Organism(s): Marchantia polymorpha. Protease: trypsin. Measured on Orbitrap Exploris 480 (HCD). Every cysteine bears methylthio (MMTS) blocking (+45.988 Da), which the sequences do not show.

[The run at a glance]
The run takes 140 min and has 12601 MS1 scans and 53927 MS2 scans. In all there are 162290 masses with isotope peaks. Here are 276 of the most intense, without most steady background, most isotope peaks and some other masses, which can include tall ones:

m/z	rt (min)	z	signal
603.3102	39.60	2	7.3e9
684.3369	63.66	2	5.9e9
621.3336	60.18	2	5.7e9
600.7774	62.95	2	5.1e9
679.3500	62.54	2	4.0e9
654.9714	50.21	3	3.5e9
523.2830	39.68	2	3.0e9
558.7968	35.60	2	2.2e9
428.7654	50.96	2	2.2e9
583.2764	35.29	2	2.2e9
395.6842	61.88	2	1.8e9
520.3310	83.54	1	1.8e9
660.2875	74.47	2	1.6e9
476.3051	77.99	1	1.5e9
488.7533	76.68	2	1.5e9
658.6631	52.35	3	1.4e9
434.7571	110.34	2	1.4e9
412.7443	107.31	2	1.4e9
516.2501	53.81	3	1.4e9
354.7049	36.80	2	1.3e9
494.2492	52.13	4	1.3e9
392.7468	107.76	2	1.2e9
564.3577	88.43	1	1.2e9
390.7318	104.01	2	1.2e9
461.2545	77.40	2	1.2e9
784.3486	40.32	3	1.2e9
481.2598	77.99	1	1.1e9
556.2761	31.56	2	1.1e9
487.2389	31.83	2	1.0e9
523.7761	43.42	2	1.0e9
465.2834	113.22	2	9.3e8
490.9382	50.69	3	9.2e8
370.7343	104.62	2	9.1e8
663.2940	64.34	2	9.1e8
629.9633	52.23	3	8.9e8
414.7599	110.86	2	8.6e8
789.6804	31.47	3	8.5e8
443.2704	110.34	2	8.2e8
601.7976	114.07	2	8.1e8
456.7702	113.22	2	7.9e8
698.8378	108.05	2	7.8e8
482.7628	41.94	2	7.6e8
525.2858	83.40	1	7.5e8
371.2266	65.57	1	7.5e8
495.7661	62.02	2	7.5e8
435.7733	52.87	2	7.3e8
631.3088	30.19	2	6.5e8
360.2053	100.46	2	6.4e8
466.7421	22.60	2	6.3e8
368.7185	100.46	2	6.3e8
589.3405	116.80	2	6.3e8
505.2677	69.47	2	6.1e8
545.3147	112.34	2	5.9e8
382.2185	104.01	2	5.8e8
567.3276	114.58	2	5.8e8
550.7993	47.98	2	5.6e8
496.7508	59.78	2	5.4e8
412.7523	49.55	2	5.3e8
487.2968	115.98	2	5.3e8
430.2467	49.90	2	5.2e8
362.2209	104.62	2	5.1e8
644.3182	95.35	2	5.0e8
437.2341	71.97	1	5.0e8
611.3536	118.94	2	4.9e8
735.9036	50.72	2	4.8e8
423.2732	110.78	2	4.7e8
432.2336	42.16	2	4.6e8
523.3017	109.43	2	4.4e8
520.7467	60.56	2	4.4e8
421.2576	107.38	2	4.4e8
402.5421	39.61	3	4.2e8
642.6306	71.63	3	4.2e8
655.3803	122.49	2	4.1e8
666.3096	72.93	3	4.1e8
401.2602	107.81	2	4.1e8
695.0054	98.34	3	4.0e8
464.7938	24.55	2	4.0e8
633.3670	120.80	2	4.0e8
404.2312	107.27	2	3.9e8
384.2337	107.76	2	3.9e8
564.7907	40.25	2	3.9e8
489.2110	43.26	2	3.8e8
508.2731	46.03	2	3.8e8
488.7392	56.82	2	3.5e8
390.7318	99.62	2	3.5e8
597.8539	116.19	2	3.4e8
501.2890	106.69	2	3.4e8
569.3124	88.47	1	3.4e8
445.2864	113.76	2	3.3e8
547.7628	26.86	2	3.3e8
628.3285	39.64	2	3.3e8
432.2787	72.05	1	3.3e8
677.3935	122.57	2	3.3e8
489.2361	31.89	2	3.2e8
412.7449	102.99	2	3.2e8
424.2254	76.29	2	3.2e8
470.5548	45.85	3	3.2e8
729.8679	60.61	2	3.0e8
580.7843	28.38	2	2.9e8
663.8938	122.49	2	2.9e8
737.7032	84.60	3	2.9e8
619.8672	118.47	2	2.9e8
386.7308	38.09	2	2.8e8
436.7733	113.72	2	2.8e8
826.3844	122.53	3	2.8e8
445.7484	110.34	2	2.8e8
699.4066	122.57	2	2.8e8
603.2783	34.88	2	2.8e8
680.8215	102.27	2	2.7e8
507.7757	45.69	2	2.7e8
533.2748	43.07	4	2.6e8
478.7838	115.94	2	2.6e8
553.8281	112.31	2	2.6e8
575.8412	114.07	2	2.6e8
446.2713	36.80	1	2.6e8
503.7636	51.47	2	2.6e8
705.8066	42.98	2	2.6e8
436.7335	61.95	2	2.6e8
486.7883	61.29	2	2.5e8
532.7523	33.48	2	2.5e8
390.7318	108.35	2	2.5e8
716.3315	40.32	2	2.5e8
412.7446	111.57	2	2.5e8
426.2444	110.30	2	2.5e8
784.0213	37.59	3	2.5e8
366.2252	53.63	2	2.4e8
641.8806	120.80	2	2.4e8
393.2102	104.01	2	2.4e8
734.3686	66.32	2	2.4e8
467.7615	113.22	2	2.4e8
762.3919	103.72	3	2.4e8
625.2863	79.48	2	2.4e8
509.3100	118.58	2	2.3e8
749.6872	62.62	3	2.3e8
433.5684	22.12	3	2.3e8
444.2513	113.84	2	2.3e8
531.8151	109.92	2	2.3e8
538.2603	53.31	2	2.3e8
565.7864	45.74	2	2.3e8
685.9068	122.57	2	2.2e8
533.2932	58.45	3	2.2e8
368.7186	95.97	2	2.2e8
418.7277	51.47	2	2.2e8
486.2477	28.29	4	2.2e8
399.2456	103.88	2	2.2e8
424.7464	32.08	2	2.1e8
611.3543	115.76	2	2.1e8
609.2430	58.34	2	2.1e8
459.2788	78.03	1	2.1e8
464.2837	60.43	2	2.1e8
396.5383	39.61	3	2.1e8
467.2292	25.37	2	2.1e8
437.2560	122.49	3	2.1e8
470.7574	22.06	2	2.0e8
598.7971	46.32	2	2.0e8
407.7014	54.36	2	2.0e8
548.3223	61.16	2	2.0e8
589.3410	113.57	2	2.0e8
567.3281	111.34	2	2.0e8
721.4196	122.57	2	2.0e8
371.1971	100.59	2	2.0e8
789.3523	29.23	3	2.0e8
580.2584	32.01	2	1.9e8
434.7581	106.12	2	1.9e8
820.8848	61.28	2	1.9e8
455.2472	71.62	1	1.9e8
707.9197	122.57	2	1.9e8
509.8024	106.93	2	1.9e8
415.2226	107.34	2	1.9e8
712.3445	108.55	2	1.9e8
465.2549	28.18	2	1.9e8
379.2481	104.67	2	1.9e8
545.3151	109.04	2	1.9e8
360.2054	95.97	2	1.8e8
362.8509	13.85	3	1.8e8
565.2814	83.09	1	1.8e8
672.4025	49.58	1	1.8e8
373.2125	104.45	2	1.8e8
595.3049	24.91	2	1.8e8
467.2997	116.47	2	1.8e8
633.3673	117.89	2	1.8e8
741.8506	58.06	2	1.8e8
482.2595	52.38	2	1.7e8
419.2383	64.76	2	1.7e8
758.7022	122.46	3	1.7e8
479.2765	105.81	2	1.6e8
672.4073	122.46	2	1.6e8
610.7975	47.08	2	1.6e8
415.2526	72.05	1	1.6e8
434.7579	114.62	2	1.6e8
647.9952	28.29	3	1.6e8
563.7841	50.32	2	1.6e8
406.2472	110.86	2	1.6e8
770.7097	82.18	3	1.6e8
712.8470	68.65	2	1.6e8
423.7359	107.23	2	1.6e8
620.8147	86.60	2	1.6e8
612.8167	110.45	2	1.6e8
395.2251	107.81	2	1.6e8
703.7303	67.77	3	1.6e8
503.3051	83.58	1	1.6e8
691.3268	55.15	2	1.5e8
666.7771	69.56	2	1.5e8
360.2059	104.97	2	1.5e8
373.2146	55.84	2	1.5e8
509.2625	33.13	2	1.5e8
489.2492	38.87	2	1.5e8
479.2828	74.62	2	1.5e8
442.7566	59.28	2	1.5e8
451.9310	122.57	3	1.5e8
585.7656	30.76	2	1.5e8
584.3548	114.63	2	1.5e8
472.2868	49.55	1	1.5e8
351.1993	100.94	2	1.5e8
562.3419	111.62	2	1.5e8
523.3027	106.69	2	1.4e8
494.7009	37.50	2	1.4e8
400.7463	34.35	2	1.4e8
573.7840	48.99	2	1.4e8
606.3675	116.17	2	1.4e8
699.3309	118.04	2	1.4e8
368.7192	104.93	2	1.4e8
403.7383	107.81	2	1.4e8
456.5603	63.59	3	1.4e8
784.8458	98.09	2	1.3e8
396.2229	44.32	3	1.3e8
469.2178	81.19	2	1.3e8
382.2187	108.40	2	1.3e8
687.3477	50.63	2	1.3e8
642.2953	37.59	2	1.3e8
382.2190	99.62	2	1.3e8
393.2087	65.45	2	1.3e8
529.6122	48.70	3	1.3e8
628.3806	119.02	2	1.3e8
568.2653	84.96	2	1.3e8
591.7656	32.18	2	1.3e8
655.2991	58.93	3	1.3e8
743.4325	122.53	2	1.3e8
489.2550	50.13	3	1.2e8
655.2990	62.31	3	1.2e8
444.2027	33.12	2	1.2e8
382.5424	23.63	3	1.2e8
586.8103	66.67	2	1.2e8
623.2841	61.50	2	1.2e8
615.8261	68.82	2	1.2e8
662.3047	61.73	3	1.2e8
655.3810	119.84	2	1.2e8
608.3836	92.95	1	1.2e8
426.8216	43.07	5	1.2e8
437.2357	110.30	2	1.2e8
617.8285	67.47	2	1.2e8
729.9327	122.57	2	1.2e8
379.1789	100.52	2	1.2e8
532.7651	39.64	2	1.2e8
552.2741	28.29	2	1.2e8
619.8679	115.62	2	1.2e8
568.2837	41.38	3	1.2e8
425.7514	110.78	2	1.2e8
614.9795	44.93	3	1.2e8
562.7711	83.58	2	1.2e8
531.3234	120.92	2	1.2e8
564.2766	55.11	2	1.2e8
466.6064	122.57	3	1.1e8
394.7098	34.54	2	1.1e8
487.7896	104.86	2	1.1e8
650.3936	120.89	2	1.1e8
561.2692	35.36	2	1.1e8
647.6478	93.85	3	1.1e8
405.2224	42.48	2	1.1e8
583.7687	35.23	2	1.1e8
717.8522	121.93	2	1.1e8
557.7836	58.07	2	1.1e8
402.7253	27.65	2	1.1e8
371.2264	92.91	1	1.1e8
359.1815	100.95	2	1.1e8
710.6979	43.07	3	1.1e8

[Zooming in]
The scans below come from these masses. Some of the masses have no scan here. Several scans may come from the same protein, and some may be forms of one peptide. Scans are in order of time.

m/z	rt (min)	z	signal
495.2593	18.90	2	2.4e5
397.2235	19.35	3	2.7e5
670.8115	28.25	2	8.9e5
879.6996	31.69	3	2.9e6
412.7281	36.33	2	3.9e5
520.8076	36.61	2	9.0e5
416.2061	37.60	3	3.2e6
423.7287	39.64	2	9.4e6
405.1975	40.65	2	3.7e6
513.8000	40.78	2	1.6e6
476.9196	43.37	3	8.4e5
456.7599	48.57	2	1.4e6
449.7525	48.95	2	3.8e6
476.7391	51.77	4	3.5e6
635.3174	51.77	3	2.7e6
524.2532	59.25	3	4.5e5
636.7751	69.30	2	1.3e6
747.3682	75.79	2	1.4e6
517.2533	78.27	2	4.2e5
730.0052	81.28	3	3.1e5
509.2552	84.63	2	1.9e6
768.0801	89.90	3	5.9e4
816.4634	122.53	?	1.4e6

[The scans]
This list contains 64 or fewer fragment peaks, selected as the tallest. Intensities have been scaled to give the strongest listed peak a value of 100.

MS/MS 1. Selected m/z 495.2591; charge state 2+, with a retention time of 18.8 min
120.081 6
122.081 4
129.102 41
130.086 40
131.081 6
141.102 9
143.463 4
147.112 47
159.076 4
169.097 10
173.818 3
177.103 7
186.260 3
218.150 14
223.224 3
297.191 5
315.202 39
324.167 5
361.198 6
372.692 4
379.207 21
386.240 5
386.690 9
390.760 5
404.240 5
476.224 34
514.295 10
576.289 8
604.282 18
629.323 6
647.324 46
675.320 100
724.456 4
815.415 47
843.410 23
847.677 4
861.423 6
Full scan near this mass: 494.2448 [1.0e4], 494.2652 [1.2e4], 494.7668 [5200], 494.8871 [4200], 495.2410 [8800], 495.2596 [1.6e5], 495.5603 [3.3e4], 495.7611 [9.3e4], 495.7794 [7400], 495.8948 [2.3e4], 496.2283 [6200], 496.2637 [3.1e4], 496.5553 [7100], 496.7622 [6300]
Suggested sequence: GFRN(deam)GAAPAK
Certainty: secure
Other possibilities: none
Source protein: CASP-like protein 1U1 (P0DH83)
Matched peaks: y1 147.112, y2 218.150, y3 315.202, y4 386.240, y6 514.295, y7 629.323, b3 361.198, b4 476.224, b6 604.282, b7 675.320, b8^2+ 386.690, b9 843.410, y1-H2O 129.102, y1-NH3 130.086, y3-H2O 297.191, a2 177.103, a6 576.289, a7 647.324, a9 815.415, int AP-CO 141.102, int AP 169.097, immonium F 120.081

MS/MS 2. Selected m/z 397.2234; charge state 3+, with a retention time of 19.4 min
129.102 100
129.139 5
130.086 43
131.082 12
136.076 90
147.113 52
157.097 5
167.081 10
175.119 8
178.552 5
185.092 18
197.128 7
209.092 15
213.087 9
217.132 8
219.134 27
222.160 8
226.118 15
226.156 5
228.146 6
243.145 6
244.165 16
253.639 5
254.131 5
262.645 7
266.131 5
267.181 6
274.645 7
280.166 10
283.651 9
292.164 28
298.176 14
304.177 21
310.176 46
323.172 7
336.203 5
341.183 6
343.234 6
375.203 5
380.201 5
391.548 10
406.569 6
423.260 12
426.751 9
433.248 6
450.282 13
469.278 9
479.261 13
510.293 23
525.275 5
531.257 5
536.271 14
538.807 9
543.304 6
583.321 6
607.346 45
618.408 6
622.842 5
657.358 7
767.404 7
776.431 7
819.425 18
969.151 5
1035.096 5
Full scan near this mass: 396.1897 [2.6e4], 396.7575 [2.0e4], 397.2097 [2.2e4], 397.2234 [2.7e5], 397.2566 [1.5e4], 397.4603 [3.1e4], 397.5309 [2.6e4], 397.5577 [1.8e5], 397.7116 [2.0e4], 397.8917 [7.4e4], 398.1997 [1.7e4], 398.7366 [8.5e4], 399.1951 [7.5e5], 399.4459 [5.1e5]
Suggested sequence: NKKPDPSIYK
Certainty: secure
Other possibilities: none
Source protein: Haloacid dehalogenase-like hydrolase domain-containing protein (AXG93_3218s1170, A0A176WJB6)
Matched peaks: y1 147.113, y2 310.176, y3 423.260, y4 510.293, y5 607.346, y5^2+ 304.177, y7 819.425, b2 243.145, b5 583.321, b5^2+ 292.164, b7 767.404, y1-H2O 129.102, y1-NH3 130.086, b2-NH3 226.118, b4-H2O 450.282, b5-NH3^2+ 283.651, b7-H2O^2+ 375.203, prec-NH3^3+ 391.548, int PS-CO 157.097, int PS-H2O 167.081, int PS 185.092, int PD 213.087, int KP 226.156, int PSI-H2O 280.166, int PSI 298.176, int KPD 341.183, int KKPD 469.278, immonium Y 136.076

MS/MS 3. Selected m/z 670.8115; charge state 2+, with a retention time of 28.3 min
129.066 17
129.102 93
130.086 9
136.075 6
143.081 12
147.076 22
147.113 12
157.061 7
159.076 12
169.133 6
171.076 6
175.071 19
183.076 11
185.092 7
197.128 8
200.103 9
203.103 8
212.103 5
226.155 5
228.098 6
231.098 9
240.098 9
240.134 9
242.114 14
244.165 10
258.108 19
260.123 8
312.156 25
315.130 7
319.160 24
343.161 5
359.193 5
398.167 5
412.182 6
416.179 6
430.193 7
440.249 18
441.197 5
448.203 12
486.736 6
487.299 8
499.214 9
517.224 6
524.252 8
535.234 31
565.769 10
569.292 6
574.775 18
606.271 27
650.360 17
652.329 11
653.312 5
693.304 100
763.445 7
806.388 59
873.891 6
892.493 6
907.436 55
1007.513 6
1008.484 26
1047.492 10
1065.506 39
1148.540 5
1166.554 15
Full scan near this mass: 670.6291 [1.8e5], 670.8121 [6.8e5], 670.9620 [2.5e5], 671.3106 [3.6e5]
Suggested sequence: SSTGTTLSASEGDK
Certainty: secure
Other possibilities: none
Source protein: CASP-like protein 1U1 (P0DH83)
Matched peaks: y1 147.113, y3 319.160, y4 448.203, y6 606.271, y7 693.304, y9 907.436, y10 1008.484, y11 1065.506, y12 1166.554, b2 175.071, b6 535.234, b9 806.388, y1-H2O 129.102, y1-NH3 130.086, y4-H2O 430.193, y11-H2O 1047.492, y11-H2O^2+ 524.252, y12-H2O 1148.540, y12-H2O^2+ 574.775, b2-H2O 157.061, b3-H2O 258.108, b4-H2O 315.130, b5-H2O 416.179, b6-H2O 517.224, a2 147.076, int TG 159.076, int TT-H2O 185.092, int TT 203.103, int TGT-H2O 242.114, int TGT 260.123, int LSAS 359.193
Further peaks fit a co-eluting peptide: AQNM(ox)M(ox)EHEDEIYSRPK, 3+, precursor 670.63. Ions: b2 200.103, y2 244.165, y4 487.299, y5 650.360, y6 763.445, y7 892.493, y8 1007.513

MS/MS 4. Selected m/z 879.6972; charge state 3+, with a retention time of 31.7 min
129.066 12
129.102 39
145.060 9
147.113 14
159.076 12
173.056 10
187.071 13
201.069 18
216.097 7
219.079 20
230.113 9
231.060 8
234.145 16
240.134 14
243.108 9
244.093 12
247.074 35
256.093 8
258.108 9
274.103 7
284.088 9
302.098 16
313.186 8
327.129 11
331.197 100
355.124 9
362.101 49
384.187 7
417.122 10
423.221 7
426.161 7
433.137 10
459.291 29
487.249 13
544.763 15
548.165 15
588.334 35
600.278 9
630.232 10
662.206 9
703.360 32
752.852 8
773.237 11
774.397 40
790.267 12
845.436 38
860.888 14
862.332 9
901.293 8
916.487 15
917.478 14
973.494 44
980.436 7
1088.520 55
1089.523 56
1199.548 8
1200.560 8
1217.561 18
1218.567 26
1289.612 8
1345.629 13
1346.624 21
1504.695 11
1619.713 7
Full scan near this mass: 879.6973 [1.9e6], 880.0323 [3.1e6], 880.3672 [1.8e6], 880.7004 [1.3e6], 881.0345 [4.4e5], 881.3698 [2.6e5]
Suggested sequence: MDDADNQQTDGTGAEN(deam)GAAADEKPSK
Certainty: secure
Other possibilities: none
Source protein: Uncharacterized protein (AXG93_209s1180, A0A176VHK3)
Matched peaks: y1 147.113, y2 234.145, y3 331.197, y4 459.291, y5 588.334, y6 703.360, y7 774.397, y8 845.436, y8^2+ 423.221, y10 973.494, y10^2+ 487.249, y11 1088.520, y11^2+ 544.763, y12 1217.561, y14 1345.629, b2 247.074, b3 362.101, b4 433.137, b5 548.165, b6 662.206, b7 790.267, y1-H2O 129.102, y3-H2O 313.186, y12-H2O 1199.548, y12-H2O^2+ 600.278, b7-NH3 773.237, b8-NH3 901.293, a2 219.079, int GA 129.066, int DG-CO 145.060, int GT 159.076, int DG 173.056, int DA 187.071, int GTG 216.097, int QT 230.113, int DD 231.060, int NQ 243.108, int N(deam)GA 244.093, int TDG-H2O 256.093, int GAE 258.108, int TDG 274.103, int DDA 302.098, int DDAD 417.122, y11 isotope 1089.523, y12-H2O isotope 1200.560, y12 isotope 1218.567

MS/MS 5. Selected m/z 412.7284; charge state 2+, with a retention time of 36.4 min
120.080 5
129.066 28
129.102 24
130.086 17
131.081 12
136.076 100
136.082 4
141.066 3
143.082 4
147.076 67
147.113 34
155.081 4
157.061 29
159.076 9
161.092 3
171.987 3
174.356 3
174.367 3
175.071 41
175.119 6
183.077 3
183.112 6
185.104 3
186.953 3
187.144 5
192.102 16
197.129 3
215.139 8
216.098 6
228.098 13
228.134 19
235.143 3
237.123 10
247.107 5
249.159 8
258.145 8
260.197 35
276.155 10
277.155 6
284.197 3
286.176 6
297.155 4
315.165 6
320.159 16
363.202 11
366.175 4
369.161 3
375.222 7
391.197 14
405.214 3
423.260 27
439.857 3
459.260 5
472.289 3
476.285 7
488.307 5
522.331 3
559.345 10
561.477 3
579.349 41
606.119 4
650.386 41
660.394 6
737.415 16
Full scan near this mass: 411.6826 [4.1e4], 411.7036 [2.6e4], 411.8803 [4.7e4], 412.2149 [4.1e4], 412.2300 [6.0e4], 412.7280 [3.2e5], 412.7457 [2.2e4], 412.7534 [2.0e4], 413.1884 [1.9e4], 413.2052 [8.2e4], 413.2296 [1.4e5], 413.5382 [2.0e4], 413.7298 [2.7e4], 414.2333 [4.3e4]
Suggested sequence: SSATAFIK
Certainty: favoured
Other possibilities: none
Source protein: Uncharacterized protein (Mp_3g13410, A0AAF6B0E5), if the peptide is right
Matched peaks: y1 147.113, y2 260.197, y5 579.349, y6 650.386, y7 737.415, b2 175.071, y1-H2O 129.102, y1-NH3 130.086, b2-H2O 157.061, b3-H2O 228.098, a2 147.076, int SA-CO 131.081, int SA-H2O 141.066, int SA 159.076, int TAF 320.159, int ATAF 391.197, immonium F 120.080

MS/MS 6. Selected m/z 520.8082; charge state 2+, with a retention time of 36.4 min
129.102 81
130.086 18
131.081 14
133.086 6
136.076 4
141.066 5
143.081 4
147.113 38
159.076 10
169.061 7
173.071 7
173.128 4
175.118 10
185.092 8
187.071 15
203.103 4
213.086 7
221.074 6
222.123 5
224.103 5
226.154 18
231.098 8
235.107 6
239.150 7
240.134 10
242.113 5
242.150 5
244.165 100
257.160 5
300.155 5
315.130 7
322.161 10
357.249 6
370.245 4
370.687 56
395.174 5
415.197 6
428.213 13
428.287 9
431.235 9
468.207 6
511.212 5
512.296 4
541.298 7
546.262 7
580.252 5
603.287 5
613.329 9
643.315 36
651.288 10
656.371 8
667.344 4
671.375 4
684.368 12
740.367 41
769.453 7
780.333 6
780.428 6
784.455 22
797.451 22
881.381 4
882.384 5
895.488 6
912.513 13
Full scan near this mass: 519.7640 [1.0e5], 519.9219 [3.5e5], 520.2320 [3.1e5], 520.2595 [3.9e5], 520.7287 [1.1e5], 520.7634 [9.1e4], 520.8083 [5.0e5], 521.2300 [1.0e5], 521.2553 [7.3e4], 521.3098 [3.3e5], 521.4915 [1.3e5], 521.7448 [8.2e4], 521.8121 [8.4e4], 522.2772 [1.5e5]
Suggested sequence: KQLQDALPK
Certainty: secure
Other possibilities: none
Source protein: Uncharacterized protein (AXG93_209s1180, A0A176VHK3)
Matched peaks: y1 147.113, y2 244.165, y3 357.249, y4 428.287, y6 671.375, y7 784.455, y8 912.513, b2 257.160, b3 370.245, b5 613.329, b6 684.368, b7 797.451, y1-H2O 129.102, y1-NH3 130.086, y2-H2O 226.154, y8-NH3 895.488, b2-H2O 239.150, b2-NH3 240.134, b6-NH3 667.344, b7-NH3 780.428, a6 656.371, a7 769.453, prec-NH3^2+ 512.296, int DAL 300.155, int QDA 315.130, int LQDA 428.213

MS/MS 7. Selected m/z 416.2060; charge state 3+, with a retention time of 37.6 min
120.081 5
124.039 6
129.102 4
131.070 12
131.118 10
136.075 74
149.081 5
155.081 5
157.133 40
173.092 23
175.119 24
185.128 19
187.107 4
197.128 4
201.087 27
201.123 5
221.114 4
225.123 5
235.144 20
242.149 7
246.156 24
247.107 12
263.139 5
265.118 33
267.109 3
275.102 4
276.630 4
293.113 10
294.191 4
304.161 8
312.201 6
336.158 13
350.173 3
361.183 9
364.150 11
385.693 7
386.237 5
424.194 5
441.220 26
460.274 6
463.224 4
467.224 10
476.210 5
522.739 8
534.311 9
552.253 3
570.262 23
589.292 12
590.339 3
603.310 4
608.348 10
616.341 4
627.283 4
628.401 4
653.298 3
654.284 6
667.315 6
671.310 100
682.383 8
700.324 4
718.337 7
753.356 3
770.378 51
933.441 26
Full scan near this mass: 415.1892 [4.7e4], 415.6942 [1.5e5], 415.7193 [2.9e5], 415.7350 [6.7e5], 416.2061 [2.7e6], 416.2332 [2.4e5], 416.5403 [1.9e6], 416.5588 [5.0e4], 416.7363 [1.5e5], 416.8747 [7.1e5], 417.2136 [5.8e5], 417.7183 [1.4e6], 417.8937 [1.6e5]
Suggested sequence: LAEYVTEHER
Certainty: secure
Other possibilities: none
Source protein: Uncharacterized protein (AXG93_209s1180, A0A176VHK3)
Matched peaks: y1 175.119, y2 304.161, y3 441.220, y3^2+ 221.114, y4 570.262, y5 671.310, y5^2+ 336.158, y6 770.378, y6^2+ 385.693, y7 933.441, y7^2+ 467.224, b2 185.128, y3-NH3 424.194, y4-H2O 552.253, y4-H2O^2+ 276.630, y5-H2O 653.298, y5-NH3 654.284, y6-NH3 753.356, y8-H2O^2+ 522.739, b8-H2O^2+ 463.224, a2 157.133, int AE-CO 173.092, int AE 201.087, int VT 201.123, int YV-CO 235.144, int YV 263.139, int EY-CO 265.118, int EH 267.109, int EY-H2O 275.102, int EY 293.113, int AEY 364.150, immonium Y 136.075

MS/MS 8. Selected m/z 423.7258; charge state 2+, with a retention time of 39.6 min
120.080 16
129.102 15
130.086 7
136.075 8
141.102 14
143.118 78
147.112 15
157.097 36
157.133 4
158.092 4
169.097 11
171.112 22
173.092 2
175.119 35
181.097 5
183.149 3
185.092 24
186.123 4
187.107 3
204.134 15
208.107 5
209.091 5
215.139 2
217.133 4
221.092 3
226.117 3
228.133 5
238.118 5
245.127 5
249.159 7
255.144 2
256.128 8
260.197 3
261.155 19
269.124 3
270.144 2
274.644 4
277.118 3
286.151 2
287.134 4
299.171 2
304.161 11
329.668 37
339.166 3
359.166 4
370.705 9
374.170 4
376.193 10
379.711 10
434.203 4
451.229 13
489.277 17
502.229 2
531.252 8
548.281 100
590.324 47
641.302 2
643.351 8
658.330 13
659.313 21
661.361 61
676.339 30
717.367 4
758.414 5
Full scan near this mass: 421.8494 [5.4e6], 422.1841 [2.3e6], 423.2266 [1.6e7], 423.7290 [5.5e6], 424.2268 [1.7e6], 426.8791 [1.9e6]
Suggested sequence: AVQPFER
Certainty: secure
Other possibilities: none
Source protein: Coatomer subunit epsilon (Mp_1g28220, A0AAF6AV57)
Matched peaks: y1 175.119, y2 304.161, y3 451.229, y4 548.281, y4^2+ 274.644, y5 676.339, b2 171.112, b3 299.171, y1-NH3 158.092, y2-H2O 286.151, y2-NH3 287.134, y3-NH3 434.203, y4-NH3 531.252, y5-H2O 658.330, y5-NH3 659.313, y5-H2O^2+ 329.668, a2 143.118, int PF-CO 217.133, int QP 226.117, int VQ 228.133, int PF 245.127, int FE 277.118, int PFE 374.170, int QPFE 502.229, immonium F 120.080

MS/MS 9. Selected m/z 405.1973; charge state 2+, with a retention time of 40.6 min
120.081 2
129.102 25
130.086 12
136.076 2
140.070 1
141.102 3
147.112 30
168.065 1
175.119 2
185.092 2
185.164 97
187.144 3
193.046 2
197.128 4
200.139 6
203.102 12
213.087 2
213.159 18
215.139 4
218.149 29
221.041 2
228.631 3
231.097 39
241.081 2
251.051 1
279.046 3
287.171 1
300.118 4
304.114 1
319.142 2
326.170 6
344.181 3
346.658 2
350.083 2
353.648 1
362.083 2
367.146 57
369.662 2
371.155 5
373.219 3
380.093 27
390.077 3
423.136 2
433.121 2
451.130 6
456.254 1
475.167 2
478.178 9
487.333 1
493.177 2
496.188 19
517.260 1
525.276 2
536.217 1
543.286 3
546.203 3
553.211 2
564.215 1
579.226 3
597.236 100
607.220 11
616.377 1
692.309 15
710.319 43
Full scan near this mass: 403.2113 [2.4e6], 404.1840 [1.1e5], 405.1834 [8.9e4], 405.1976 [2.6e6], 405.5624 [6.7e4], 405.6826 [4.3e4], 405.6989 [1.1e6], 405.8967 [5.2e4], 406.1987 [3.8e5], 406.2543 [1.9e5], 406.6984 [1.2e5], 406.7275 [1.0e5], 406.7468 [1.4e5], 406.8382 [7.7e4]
Suggested sequence: VLTECAK
Certainty: secure
Other possibilities: none
Source protein: Uncharacterized protein (AXG93_209s1180, A0A176VHK3)
Matched peaks: y1 147.112, y2 218.149, y3 367.146, y4 496.188, y5 597.236, y6 710.319, b2 213.159, y1-H2O 129.102, y1-NH3 130.086, y2-H2O 200.139, y4-H2O 478.178, y5-H2O 579.226, y6-H2O 692.309, y6-H2O^2+ 346.658, a2 185.164, int LT-CO 187.144, int CA-CO 193.046, int LT-H2O 197.128, int TE-CO 203.102, int TE-H2O 213.087, int LT 215.139, int CA 221.041, int TE 231.097, int EC-CO 251.051, int EC 279.046, int LTE-H2O 326.170, int LTE 344.181, int ECA 350.083, int TEC-H2O 362.083, int TEC 380.093, int TECA 451.130, int LTEC 493.177

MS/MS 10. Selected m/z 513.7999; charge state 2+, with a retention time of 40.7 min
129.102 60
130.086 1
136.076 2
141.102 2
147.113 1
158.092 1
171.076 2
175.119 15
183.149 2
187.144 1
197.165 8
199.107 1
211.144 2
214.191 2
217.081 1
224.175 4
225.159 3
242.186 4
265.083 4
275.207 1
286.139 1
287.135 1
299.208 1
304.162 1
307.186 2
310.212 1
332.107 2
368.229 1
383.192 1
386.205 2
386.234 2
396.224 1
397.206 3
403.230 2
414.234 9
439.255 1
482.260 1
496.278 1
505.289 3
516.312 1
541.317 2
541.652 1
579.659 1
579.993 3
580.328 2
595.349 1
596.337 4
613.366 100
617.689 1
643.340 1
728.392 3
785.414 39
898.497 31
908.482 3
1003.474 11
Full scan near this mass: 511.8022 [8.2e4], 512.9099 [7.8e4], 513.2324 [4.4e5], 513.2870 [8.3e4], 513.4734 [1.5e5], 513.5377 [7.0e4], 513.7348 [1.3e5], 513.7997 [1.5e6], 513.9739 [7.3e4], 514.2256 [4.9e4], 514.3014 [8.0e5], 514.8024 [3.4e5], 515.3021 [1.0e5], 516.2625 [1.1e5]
Suggested sequence: KLGDPIVER
Certainty: secure
Other possibilities: none
Source protein: Uncharacterized protein (AXG93_209s1180, A0A176VHK3)
Matched peaks: y1 175.119, y2 304.162, y3 403.230, y4 516.312, y5 613.366, y5^2+ 307.186, y6 728.392, y7 785.414, y8 898.497, b2 242.186, b3 299.208, b4 414.234, y1-NH3 158.092, y2-NH3 287.135, y3-NH3 386.205, y5-H2O 595.349, y5-NH3 596.337, b2-H2O 224.175, b2-NH3 225.159, b4-H2O 396.224, b4-NH3 397.206, b4-NH3^2+ 199.107, a2 214.191, prec-NH3^2+ 505.289, int PI-CO 183.149, int PI 211.144, int LGD 286.139, int PIV 310.212, int LGDP 383.192, int PIVE 439.255

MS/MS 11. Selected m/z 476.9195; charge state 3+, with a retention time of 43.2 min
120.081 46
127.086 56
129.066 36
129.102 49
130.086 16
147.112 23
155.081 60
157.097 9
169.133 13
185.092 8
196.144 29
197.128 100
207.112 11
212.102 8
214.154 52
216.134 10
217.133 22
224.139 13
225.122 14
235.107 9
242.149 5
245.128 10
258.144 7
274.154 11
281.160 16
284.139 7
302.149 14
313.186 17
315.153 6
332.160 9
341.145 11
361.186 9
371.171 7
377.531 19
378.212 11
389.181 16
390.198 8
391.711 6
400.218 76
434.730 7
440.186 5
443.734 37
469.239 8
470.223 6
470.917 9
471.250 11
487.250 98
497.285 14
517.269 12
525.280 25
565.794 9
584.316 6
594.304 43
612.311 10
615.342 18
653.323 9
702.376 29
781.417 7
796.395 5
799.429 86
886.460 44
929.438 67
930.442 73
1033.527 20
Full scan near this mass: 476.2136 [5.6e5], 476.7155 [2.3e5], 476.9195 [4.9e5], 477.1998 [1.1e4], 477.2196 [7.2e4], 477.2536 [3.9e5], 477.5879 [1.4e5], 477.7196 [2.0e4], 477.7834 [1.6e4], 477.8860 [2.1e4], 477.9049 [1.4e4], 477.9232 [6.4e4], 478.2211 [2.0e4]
Suggested sequence: QIGPFSPSKPNEK
Certainty: secure
Other possibilities: none
Source protein: Uncharacterized protein (AXG93_209s1180, A0A176VHK3)
Matched peaks: y1 147.112, y3 390.198, y4 487.250, y5 615.342, y6 702.376, y7 799.429, y7^2+ 400.218, y8 886.460, y8^2+ 443.734, y9 1033.527, y9^2+ 517.269, y10^2+ 565.794, y10^3+ 377.531, y11^2+ 594.304, b2 242.149, y1-H2O 129.102, y1-NH3 130.086, y2-H2O 258.144, y4-H2O 469.239, y4-NH3 470.223, y7-H2O 781.417, y8-H2O^2+ 434.730, b2-H2O 224.139, b2-NH3 225.122, b3-H2O 281.160, b4-H2O 378.212, b5-H2O 525.280, b6-H2O 612.311, b8-H2O 796.395, a2 214.154, prec-H2O^3+ 470.917, int GP-CO 127.086, int GP 155.081, int SP-CO 157.097, int SP 185.092, int FS-CO 207.112, int PN 212.102, int SK 216.134, int PF-CO 217.133, int FS 235.107, int PF 245.128, int GPF 302.149, int PSK 313.186, int PFS 332.160, int PNE 341.145, int GPFS 389.181, int PSKPNE 653.323, immonium F 120.081, prec-H2O^3+ isotope 471.250

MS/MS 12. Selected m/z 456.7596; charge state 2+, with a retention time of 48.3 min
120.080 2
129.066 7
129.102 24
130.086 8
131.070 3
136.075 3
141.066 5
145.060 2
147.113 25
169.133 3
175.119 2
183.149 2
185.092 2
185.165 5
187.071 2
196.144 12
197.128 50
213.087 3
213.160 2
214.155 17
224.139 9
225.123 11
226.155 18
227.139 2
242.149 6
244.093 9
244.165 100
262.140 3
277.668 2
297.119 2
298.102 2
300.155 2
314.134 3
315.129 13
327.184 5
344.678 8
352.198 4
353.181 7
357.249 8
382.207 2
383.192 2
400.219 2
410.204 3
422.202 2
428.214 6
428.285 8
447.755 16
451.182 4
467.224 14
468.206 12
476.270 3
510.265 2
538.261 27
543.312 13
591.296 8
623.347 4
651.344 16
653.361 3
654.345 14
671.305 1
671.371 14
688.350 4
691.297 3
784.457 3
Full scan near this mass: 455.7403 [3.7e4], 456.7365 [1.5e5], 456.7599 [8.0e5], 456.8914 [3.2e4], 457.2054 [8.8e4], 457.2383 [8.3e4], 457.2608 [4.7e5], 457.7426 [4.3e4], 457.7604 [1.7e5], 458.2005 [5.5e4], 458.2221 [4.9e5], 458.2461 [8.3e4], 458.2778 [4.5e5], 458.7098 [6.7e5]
Against scan 6, the neutral mass is about 128.10 Da lighter. Shared peaks include that scan's y1, y2, y3, y4, y6 and y7. Shifted by that mass: scan 6's b3 to 242.149 (b2 here).
Suggested sequence: QLQDALPK
Certainty: secure
Other possibilities: none
Source protein: Uncharacterized protein (AXG93_209s1180, A0A176VHK3)
Matched peaks: y1 147.113, y2 244.165, y3 357.249, y4 428.285, y5 543.312, y6 671.371, y7 784.457, b2 242.149, y1-H2O 129.102, y1-NH3 130.086, y2-H2O 226.155, y2-NH3 227.139, y6-H2O 653.361, y6-NH3 654.345, y6-H2O^2+ 327.184, b2-H2O 224.139, b2-NH3 225.123, b3-H2O 352.198, b3-NH3 353.181, b4-H2O 467.224, b4-NH3 468.206, b5-H2O 538.261, b6-H2O 651.344, a2 214.155, prec-H2O^2+ 447.755, int DA 187.071, int QD 244.093, int DAL 300.155, int QDA 315.129, int LQDA 428.214

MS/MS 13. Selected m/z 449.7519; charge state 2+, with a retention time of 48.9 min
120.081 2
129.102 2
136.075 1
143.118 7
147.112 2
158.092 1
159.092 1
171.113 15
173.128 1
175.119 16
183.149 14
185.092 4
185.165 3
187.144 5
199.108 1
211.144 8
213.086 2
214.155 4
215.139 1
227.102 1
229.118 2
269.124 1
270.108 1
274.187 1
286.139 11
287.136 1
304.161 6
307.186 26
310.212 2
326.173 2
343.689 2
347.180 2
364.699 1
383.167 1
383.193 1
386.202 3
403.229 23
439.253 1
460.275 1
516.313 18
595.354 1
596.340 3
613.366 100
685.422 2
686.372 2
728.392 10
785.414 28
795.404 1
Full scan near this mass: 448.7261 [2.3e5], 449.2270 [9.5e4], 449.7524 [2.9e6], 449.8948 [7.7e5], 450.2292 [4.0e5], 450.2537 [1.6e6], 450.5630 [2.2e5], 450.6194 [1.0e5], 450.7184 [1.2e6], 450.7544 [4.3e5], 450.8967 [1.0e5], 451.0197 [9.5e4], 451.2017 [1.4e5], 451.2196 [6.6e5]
Against scan 10, this peptide measures about 128.10 Da lighter. Shared peaks include that scan's y1, y2, y3, y4, y5, y5^2+, y6 and y7. Moved by the same mass: that scan's b3 to 171.113 (b2 here), b4 to 286.139 (b3 here).
Suggested sequence: LGDPIVER
Certainty: secure
Other possibilities: none
Source protein: Uncharacterized protein (AXG93_209s1180, A0A176VHK3)
Matched peaks: y1 175.119, y2 304.161, y3 403.229, y4 516.313, y5 613.366, y5^2+ 307.186, y6 728.392, y6^2+ 364.699, y7 785.414, b2 171.113, b3 286.139, b4 383.193, y1-NH3 158.092, y2-NH3 287.136, y3-NH3 386.202, y5-NH3 596.340, a2 143.118, int PI-CO 183.149, int DP-CO 185.092, int PI 211.144, int DP 213.086, int VE 229.118, int GDP 270.108, int PIV 310.212, int DPI 326.173, int PIVE 439.253

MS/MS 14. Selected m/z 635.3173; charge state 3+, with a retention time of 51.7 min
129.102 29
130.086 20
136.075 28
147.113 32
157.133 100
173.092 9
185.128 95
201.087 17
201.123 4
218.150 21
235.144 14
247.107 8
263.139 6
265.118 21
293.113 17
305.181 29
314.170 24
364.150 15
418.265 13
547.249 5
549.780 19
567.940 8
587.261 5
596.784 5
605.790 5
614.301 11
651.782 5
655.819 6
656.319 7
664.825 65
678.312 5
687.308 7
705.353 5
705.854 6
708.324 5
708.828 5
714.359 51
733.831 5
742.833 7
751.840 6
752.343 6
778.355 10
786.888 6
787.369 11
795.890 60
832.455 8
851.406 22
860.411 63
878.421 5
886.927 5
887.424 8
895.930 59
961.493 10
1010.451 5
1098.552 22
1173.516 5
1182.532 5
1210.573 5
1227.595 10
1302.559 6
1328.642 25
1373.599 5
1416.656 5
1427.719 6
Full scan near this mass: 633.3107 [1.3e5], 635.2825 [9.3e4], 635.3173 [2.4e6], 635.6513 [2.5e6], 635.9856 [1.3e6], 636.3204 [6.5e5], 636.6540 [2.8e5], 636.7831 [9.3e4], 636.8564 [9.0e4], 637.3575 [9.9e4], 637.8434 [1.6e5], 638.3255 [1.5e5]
Against scan 7, this peptide measures about 657.33 Da heavier. Recurring here: scan 7's b2. Moved by the same mass, divided by the ion's charge: that scan's y1 to 832.455 (y7 here), y2 to 961.493 (y8 here), y3 to 1098.552 (y9 here), y3^2+ to 549.780 (y9^2+ here), y4 to 1227.595 (y10 here).
Suggested sequence: LAEYVTEHEREELSAK
Certainty: secure
Other possibilities: none
Source protein: Uncharacterized protein (AXG93_209s1180, A0A176VHK3)
Matched peaks: y1 147.113, y2 218.150, y3 305.181, y4 418.265, y7 832.455, y8 961.493, y9 1098.552, y9^2+ 549.780, y10 1227.595, y10^2+ 614.301, y11 1328.642, y11^2+ 664.825, y12 1427.719, y12^2+ 714.359, y13^2+ 795.890, y14^2+ 860.411, y15^2+ 895.930, b2 185.128, b3 314.170, y1-H2O 129.102, y1-NH3 130.086, y2-NH3 201.123, y11-H2O^2+ 655.819, y12-H2O^2+ 705.353, y13-H2O^2+ 786.888, y14-H2O^2+ 851.406, y15-H2O^2+ 886.927, y15-NH3^2+ 887.424, b10-H2O 1210.573, b10-H2O^2+ 605.790, a2 157.133, int AE-CO 173.092, int AE 201.087, int YV-CO 235.144, int YV 263.139, int EY-CO 265.118, int EY 293.113, int AEY 364.150, immonium Y 136.075, y11-H2O^2+ isotope 656.319, y12-H2O^2+ isotope 705.854

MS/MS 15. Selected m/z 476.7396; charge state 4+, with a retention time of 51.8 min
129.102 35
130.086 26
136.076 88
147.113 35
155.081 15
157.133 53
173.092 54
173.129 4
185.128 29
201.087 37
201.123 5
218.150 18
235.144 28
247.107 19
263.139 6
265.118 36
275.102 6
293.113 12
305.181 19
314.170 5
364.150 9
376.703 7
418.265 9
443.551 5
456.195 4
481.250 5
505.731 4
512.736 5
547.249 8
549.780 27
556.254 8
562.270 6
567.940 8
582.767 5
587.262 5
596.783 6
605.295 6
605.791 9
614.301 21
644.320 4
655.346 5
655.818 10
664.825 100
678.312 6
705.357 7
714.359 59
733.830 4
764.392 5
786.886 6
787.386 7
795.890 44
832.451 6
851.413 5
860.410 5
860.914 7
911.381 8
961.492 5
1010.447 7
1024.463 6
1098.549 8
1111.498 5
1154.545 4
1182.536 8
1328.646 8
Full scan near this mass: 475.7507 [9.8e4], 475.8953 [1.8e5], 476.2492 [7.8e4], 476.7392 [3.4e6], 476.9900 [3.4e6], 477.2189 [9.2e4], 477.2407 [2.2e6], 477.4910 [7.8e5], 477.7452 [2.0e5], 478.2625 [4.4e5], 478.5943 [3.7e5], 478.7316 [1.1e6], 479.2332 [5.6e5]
The same neutral mass as scan 14, in a different charge state and at about the same time. Shared peaks include that scan's y9, y9^2+, y10^2+, y11, y11^2+, y12^2+, y13^2+ and y14^2+.
Suggested sequence: LAEYVTEHEREELSAK
Certainty: secure
Other possibilities: none
Source protein: Uncharacterized protein (AXG93_209s1180, A0A176VHK3)
Matched peaks: y1 147.113, y2 218.150, y3 305.181, y4 418.265, y7 832.451, y8 961.492, y8^2+ 481.250, y9 1098.549, y9^2+ 549.780, y10^2+ 614.301, y11 1328.646, y11^2+ 664.825, y11^3+ 443.551, y12^2+ 714.359, y13^2+ 795.890, y14^2+ 860.410, b2 185.128, b3 314.170, y1-H2O 129.102, y1-NH3 130.086, y2-NH3 201.123, y10-H2O^2+ 605.295, y11-H2O^2+ 655.818, y12-H2O^2+ 705.357, y13-H2O^2+ 786.886, y14-H2O^2+ 851.413, b10-H2O^2+ 605.791, a2 157.133, int AE-CO 173.092, int AE 201.087, int YV-CO 235.144, int YV 263.139, int EY-CO 265.118, int EY-H2O 275.102, int EY 293.113, int AEY 364.150, immonium Y 136.076, y13-H2O^2+ isotope 787.386, y14^2+ isotope 860.914

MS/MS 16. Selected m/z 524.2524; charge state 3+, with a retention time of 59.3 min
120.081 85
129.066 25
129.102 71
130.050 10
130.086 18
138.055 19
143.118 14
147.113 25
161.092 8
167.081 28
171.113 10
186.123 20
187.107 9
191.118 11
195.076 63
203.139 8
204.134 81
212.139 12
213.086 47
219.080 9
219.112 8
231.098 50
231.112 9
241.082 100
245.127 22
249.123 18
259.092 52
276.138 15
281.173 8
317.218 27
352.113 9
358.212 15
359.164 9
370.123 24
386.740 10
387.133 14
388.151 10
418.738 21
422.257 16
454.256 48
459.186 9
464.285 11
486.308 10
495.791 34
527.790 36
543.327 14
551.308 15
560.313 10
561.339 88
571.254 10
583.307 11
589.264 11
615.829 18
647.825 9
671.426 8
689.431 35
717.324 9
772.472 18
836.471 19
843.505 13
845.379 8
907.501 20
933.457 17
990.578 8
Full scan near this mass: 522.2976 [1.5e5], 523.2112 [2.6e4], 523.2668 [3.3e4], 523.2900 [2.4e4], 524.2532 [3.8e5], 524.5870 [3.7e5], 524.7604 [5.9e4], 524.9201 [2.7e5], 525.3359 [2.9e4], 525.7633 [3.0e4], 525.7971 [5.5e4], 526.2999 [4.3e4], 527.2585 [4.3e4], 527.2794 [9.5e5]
Suggested sequence: EEEEFAM(ox)KPFIGK
Certainty: secure
Other possibilities: none
Source protein: 30S ribosomal protein S3, chloroplastic (AXG93_2930s1060, A0A176VRR6)
Matched peaks: y1 147.113, y2 204.134, y3 317.218, y4 464.285, y5 561.339, y5^2+ 281.173, y6 689.431, y7 836.471, y7^2+ 418.738, y8 907.501, y8^2+ 454.256, y9^2+ 527.790, b2 259.092, y1-H2O 129.102, y1-NH3 130.086, y2-H2O 186.123, y2-NH3 187.107, y7-CH4SO 772.472, y7-CH4SO^2+ 386.740, y8-CH4SO 843.505, y8-CH4SO^2+ 422.257, y9-CH4SO 990.578, y9-CH4SO^2+ 495.791, y10-H2O^2+ 583.307, y11-H2O^2+ 647.825, b2-H2O 241.082, b3-H2O 370.123, a2 231.098, int IG-CO 143.118, int IG 171.113, int FA-CO 191.118, int AM(ox) 219.080, int FA 219.112, int PF 245.127, int M(ox)K 276.138, int PFI 358.212, int KPFI 486.308, immonium F 120.081

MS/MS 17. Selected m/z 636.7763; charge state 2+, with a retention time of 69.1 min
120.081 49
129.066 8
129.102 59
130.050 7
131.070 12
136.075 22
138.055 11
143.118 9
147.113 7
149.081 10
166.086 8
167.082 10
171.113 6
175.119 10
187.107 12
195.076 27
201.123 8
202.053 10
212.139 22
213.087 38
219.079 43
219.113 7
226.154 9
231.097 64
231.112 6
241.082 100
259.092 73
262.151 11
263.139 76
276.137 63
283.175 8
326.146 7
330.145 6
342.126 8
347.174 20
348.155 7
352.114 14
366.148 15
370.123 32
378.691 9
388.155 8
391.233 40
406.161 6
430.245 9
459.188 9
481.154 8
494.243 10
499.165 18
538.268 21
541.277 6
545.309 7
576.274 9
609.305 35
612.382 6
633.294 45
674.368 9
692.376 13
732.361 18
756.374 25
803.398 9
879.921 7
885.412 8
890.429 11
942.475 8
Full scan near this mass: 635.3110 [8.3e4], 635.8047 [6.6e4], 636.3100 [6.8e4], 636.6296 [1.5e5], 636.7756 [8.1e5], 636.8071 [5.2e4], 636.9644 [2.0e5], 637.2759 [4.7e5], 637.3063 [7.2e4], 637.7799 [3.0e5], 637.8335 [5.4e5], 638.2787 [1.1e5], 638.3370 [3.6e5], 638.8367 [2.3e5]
Relative to scan 16, the neutral mass is about 298.20 Da lighter. Shared peaks include scan 16's b2. Shifted by that mass: scan 16's y4 to 166.086 (y1 here), y5 to 263.139 (y2 here), y6 to 391.233 (y3 here), y7 to 538.268 (y4 here), y8 to 609.305 (y5 here).
Suggested sequence: EEEEFAM(ox)KPF
Certainty: secure
Other possibilities: none
Source protein: 30S ribosomal protein S3, chloroplastic (AXG93_2930s1060, A0A176VRR6)
Matched peaks: y1 166.086, y2 263.139, y3 391.233, y4 538.268, y5 609.305, y6 756.374, y6^2+ 378.691, y7 885.412, b2 259.092, y5-CH4SO 545.309, y6-CH4SO 692.376, b2-H2O 241.082, b3-H2O 370.123, b4-H2O 499.165, a2 231.097, int AM(ox) 219.079, int FA 219.113, int KP 226.154, int M(ox)K 276.137, int EFA-H2O 330.145, int AM(ox)K 347.174, int EFA 348.155, int FAM(ox) 366.148, int EEF 406.161, int FAM(ox)K 494.243, immonium F 120.081

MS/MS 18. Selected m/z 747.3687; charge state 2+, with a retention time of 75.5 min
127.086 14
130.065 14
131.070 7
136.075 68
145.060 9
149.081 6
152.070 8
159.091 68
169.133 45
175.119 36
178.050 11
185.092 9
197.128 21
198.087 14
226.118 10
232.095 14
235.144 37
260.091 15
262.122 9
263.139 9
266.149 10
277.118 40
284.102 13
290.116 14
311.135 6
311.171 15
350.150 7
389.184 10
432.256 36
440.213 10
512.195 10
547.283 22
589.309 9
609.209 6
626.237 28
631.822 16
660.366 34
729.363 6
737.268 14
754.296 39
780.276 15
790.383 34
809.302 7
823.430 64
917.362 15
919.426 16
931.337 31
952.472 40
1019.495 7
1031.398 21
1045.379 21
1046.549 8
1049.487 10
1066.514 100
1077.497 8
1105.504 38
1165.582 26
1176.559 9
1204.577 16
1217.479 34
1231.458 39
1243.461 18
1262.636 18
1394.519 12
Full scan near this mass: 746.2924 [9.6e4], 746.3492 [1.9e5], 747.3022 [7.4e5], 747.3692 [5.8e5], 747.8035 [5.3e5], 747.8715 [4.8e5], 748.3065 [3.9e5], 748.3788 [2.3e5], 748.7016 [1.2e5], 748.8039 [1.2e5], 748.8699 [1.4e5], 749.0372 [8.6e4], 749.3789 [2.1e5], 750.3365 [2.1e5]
Suggested sequence: SGSPVNEYIDSAVR
Certainty: probable
Other possibilities: none
Source protein: 30S ribosomal protein S3, chloroplastic (AXG93_2930s1060, A0A176VRR6)
Matched peaks: y1 175.119, y4 432.256, y5 547.283, y6 660.366, y7 823.430, y8 952.472, y9 1066.514, y10 1165.582, y11 1262.636, y11^2+ 631.822, b2 145.060, b3 232.095, y9-NH3 1049.487, b4-H2O 311.135, int PVN 311.171, int PVNE 440.213, immonium Y 136.075

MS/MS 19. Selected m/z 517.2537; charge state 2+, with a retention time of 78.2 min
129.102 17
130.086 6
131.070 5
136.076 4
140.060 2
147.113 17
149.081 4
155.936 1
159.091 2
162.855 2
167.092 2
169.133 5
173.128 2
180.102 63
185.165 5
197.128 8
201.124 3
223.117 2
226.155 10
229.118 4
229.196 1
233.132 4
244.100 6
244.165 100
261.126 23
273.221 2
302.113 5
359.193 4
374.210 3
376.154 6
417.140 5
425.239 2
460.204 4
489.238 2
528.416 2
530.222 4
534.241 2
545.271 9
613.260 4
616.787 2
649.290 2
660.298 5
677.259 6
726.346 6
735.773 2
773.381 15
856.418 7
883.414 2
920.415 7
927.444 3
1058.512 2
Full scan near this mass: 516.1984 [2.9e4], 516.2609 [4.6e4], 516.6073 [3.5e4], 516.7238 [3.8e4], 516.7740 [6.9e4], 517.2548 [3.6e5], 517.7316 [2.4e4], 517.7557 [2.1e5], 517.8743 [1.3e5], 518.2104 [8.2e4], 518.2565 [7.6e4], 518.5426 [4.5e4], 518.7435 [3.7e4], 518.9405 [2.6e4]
Suggested sequence: IM(ox)LDWDPK
Certainty: secure
Other possibilities: none
Source protein: 30S ribosomal protein S3, chloroplastic (AXG93_2930s1060, A0A176VRR6)
Matched peaks: y1 147.113, y2 244.165, y3 359.193, y4 545.271, y5 660.298, y6 773.381, y7 920.415, b2 261.126, b3 374.210, b4 489.238, y1-H2O 129.102, y1-NH3 130.086, y2-H2O 226.155, y7-CH4SO 856.418, b2-CH4SO 197.128, b4-CH4SO 425.239, b6-CH4SO 726.346, a2 233.132, int LD-CO 201.124, int LD 229.118, int DW 302.113, int M(ox)LD 376.154, int DWD 417.140, int LDWD 530.222, immonium W 159.091

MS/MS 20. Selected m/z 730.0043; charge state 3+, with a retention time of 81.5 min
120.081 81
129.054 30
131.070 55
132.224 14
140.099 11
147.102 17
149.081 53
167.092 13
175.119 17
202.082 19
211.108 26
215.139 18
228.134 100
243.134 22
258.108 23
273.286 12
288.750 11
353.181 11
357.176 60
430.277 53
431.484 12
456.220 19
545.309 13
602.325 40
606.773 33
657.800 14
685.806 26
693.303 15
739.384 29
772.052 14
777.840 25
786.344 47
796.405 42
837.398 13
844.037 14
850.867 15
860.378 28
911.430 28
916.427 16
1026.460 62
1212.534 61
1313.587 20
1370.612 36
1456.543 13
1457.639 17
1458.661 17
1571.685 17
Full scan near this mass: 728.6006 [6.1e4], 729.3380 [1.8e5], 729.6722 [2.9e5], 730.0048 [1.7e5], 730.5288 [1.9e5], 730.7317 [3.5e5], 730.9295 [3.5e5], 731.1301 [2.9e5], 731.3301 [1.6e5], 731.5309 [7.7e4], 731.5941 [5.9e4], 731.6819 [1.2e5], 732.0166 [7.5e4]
Suggested sequence: VQELFNSGTWDDGHGDAALR
Certainty: secure
Other possibilities: none
Source protein: Formin-like protein (Mp_4g12830, A0AAF6B9B3)
Matched peaks: y1 175.119, y4 430.277, y5 545.309, y6 602.325, y7 739.384, y8 796.405, y9 911.430, y9^2+ 456.220, y10 1026.460, y11 1212.534, y11^2+ 606.773, y12 1313.587, y13 1370.612, y13^2+ 685.806, y14 1457.639, y15 1571.685, y15^2+ 786.344, y17^2+ 916.427, b2 228.134, b3 357.176, y16-H2O^2+ 850.867, b2-NH3 211.108, int NS 202.082, int EL-CO 215.139, int EL 243.134, int QE 258.108, immonium F 120.081

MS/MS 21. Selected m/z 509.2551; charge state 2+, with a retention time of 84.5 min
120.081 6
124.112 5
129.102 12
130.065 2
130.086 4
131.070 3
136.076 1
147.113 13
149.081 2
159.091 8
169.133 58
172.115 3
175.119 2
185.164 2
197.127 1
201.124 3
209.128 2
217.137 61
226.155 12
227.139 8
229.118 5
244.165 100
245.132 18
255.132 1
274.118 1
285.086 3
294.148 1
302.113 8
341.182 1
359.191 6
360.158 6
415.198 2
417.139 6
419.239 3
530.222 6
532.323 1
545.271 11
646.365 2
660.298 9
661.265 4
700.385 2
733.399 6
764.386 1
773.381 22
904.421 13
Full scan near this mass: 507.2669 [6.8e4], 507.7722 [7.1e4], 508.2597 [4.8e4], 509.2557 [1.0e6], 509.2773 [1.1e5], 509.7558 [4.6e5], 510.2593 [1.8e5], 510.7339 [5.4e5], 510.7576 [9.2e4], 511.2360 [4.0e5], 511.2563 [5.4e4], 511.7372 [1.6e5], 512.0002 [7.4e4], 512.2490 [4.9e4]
Compared with scan 19, this peptide measures about 16.00 Da lighter. The peaks in common include that scan's y1, y2, y3, y4, y5 and y6. Moved by the same mass: scan 19's b2 to 245.132, y7 to 904.421.
Suggested sequence: IMLDWDPK
Certainty: secure
Other possibilities: none
Source protein: 30S ribosomal protein S3, chloroplastic (AXG93_2930s1060, A0A176VRR6)
Matched peaks: y1 147.113, y2 244.165, y3 359.191, y4 545.271, y5 660.298, y6 773.381, y7 904.421, b2 245.132, y1-H2O 129.102, y1-NH3 130.086, y2-H2O 226.155, y2-NH3 227.139, y3-H2O 341.182, a2 217.137, int LD-CO 201.124, int LD 229.118, int DW-CO 274.118, int DW 302.113, int MLD 360.158, int LDW 415.198, int DWD 417.139, int LDWD 530.222, immonium W 159.091

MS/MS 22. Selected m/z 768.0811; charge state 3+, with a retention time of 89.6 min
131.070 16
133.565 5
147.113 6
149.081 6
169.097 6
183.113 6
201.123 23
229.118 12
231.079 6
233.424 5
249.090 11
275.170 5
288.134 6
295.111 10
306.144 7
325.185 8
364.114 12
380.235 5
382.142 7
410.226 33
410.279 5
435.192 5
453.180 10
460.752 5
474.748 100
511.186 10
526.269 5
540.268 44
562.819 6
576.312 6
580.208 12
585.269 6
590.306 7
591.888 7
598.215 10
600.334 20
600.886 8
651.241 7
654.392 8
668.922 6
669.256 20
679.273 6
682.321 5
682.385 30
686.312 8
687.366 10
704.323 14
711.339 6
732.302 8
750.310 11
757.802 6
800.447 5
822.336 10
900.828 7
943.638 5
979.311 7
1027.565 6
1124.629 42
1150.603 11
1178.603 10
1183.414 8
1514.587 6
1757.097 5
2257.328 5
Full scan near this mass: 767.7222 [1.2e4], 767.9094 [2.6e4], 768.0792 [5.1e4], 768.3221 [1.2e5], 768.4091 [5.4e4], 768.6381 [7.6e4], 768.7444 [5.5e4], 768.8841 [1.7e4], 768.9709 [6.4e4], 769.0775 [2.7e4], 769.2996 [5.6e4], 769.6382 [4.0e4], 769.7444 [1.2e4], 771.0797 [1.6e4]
Suggested sequence: RTEVPVHEMVPGGLLSPDLQK
Certainty: secure
Other possibilities: none
Source protein: Uncharacterized protein (AXG93_209s1180, A0A176VHK3)
Matched peaks: y1 147.113, y2 275.170, y5 600.334, y6 687.366, y7 800.447, y11 1124.629, y11^2+ 562.819, b6 682.385, b7^2+ 410.226, b8^2+ 474.748, b9^2+ 540.268, b10 1178.603, a6 654.392, a10 1150.603, int LS-H2O 183.113, int LS 201.123, int EV 229.118, int PGGL 325.185

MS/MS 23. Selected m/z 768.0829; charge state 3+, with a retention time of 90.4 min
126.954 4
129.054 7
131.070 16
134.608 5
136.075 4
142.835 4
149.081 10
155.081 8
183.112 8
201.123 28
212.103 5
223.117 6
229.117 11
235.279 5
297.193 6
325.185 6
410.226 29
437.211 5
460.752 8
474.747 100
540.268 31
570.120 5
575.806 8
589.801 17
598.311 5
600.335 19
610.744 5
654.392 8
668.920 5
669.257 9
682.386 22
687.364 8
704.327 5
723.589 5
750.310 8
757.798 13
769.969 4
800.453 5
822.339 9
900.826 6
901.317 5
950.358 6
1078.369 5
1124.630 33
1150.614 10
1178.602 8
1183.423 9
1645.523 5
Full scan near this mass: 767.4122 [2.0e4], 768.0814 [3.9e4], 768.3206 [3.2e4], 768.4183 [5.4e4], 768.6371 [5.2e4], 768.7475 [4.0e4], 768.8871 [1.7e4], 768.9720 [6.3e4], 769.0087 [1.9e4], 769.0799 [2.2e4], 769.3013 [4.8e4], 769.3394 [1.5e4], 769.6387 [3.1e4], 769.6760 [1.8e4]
The same precursor as scan 22. Recurring here: that scan's b7^2+, b8^2+, b9^2+, b10, y5, y6, y7 and y11.
Suggested sequence: RTEVPVHEMVPGGLLSPDLQK
Certainty: probable
Other possibilities: none
Source protein: Uncharacterized protein (AXG93_209s1180, A0A176VHK3)
Matched peaks: y5 600.335, y6 687.364, y7 800.453, y11 1124.630, b6 682.386, b7^2+ 410.226, b8^2+ 474.747, b9^2+ 540.268, b10 1178.602, b10^2+ 589.801, a6 654.392, int PG 155.081, int LS-H2O 183.112, int LS 201.123, int PGG 212.103, int EV 229.117, int PGGL 325.185

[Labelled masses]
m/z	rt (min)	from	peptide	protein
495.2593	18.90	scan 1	GFRN(deam)GAAPAK	CASP-like protein 1U1 (P0DH83)
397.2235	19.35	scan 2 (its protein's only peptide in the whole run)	NKKPDPSIYK	Haloacid dehalogenase-like hydrolase domain-containing protein (A0A176WJB6) (rests on one peptide)
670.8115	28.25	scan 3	SSTGTTLSASEGDK	CASP-like protein 1U1 (P0DH83)
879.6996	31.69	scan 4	MDDADNQQTDGTGAEN(deam)GAAADEKPSK	Uncharacterized protein (A0A176VHK3)
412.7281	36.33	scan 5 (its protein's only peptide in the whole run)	SSATAFIK (uncertain)	Uncharacterized protein (A0AAF6B0E5), if the peptide is right (rests on one peptide)
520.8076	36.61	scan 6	KQLQDALPK	Uncharacterized protein (A0A176VHK3)
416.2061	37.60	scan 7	LAEYVTEHER	Uncharacterized protein (A0A176VHK3)
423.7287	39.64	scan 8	AVQPFER	Coatomer subunit epsilon (A0AAF6AV57)
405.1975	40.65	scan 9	VLTECAK	Uncharacterized protein (A0A176VHK3)
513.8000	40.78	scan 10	KLGDPIVER	Uncharacterized protein (A0A176VHK3)
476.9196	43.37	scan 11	QIGPFSPSKPNEK	Uncharacterized protein (A0A176VHK3)
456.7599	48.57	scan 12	QLQDALPK	Uncharacterized protein (A0A176VHK3)
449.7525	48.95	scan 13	LGDPIVER	Uncharacterized protein (A0A176VHK3)
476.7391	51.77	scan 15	LAEYVTEHEREELSAK	Uncharacterized protein (A0A176VHK3)
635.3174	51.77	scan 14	LAEYVTEHEREELSAK	Uncharacterized protein (A0A176VHK3)
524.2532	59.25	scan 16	EEEEFAM(ox)KPFIGK	30S ribosomal protein S3, chloroplastic (A0A176VRR6)
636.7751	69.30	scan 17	EEEEFAM(ox)KPF	30S ribosomal protein S3, chloroplastic (A0A176VRR6)
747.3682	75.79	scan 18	SGSPVNEYIDSAVR	30S ribosomal protein S3, chloroplastic (A0A176VRR6)
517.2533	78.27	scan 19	IM(ox)LDWDPK	30S ribosomal protein S3, chloroplastic (A0A176VRR6)
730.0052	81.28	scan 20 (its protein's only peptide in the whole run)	VQELFNSGTWDDGHGDAALR	Formin-like protein (A0AAF6B9B3) (rests on one peptide)
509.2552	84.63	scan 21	IMLDWDPK	30S ribosomal protein S3, chloroplastic (A0A176VRR6)
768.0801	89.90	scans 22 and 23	RTEVPVHEMVPGGLLSPDLQK	Uncharacterized protein (A0A176VHK3)
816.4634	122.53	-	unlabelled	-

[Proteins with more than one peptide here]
- Scans 1 and 3: 2 peptides of CASP-like protein 1U1 (P0DH83). These scans cover residues 2-25 of its 184 residues.
- Scans 4, 6, 7, 9, 10, 11, 12, 13, 14, 15, 22 and 23: 10 peptides of Uncharacterized protein (AXG93_209s1180, A0A176VHK3). These scans cover residues 467-479, 536-561, 578-598, 638-653, 682-690, 733-739 and 748-756 of its 842 residues.
- Scans 16, 17, 18, 19 and 21: 4 peptides of 30S ribosomal protein S3, chloroplastic (AXG93_2930s1060, A0A176VRR6). These scans cover residues 188-201, 216-223 and 243-255 of its 260 residues.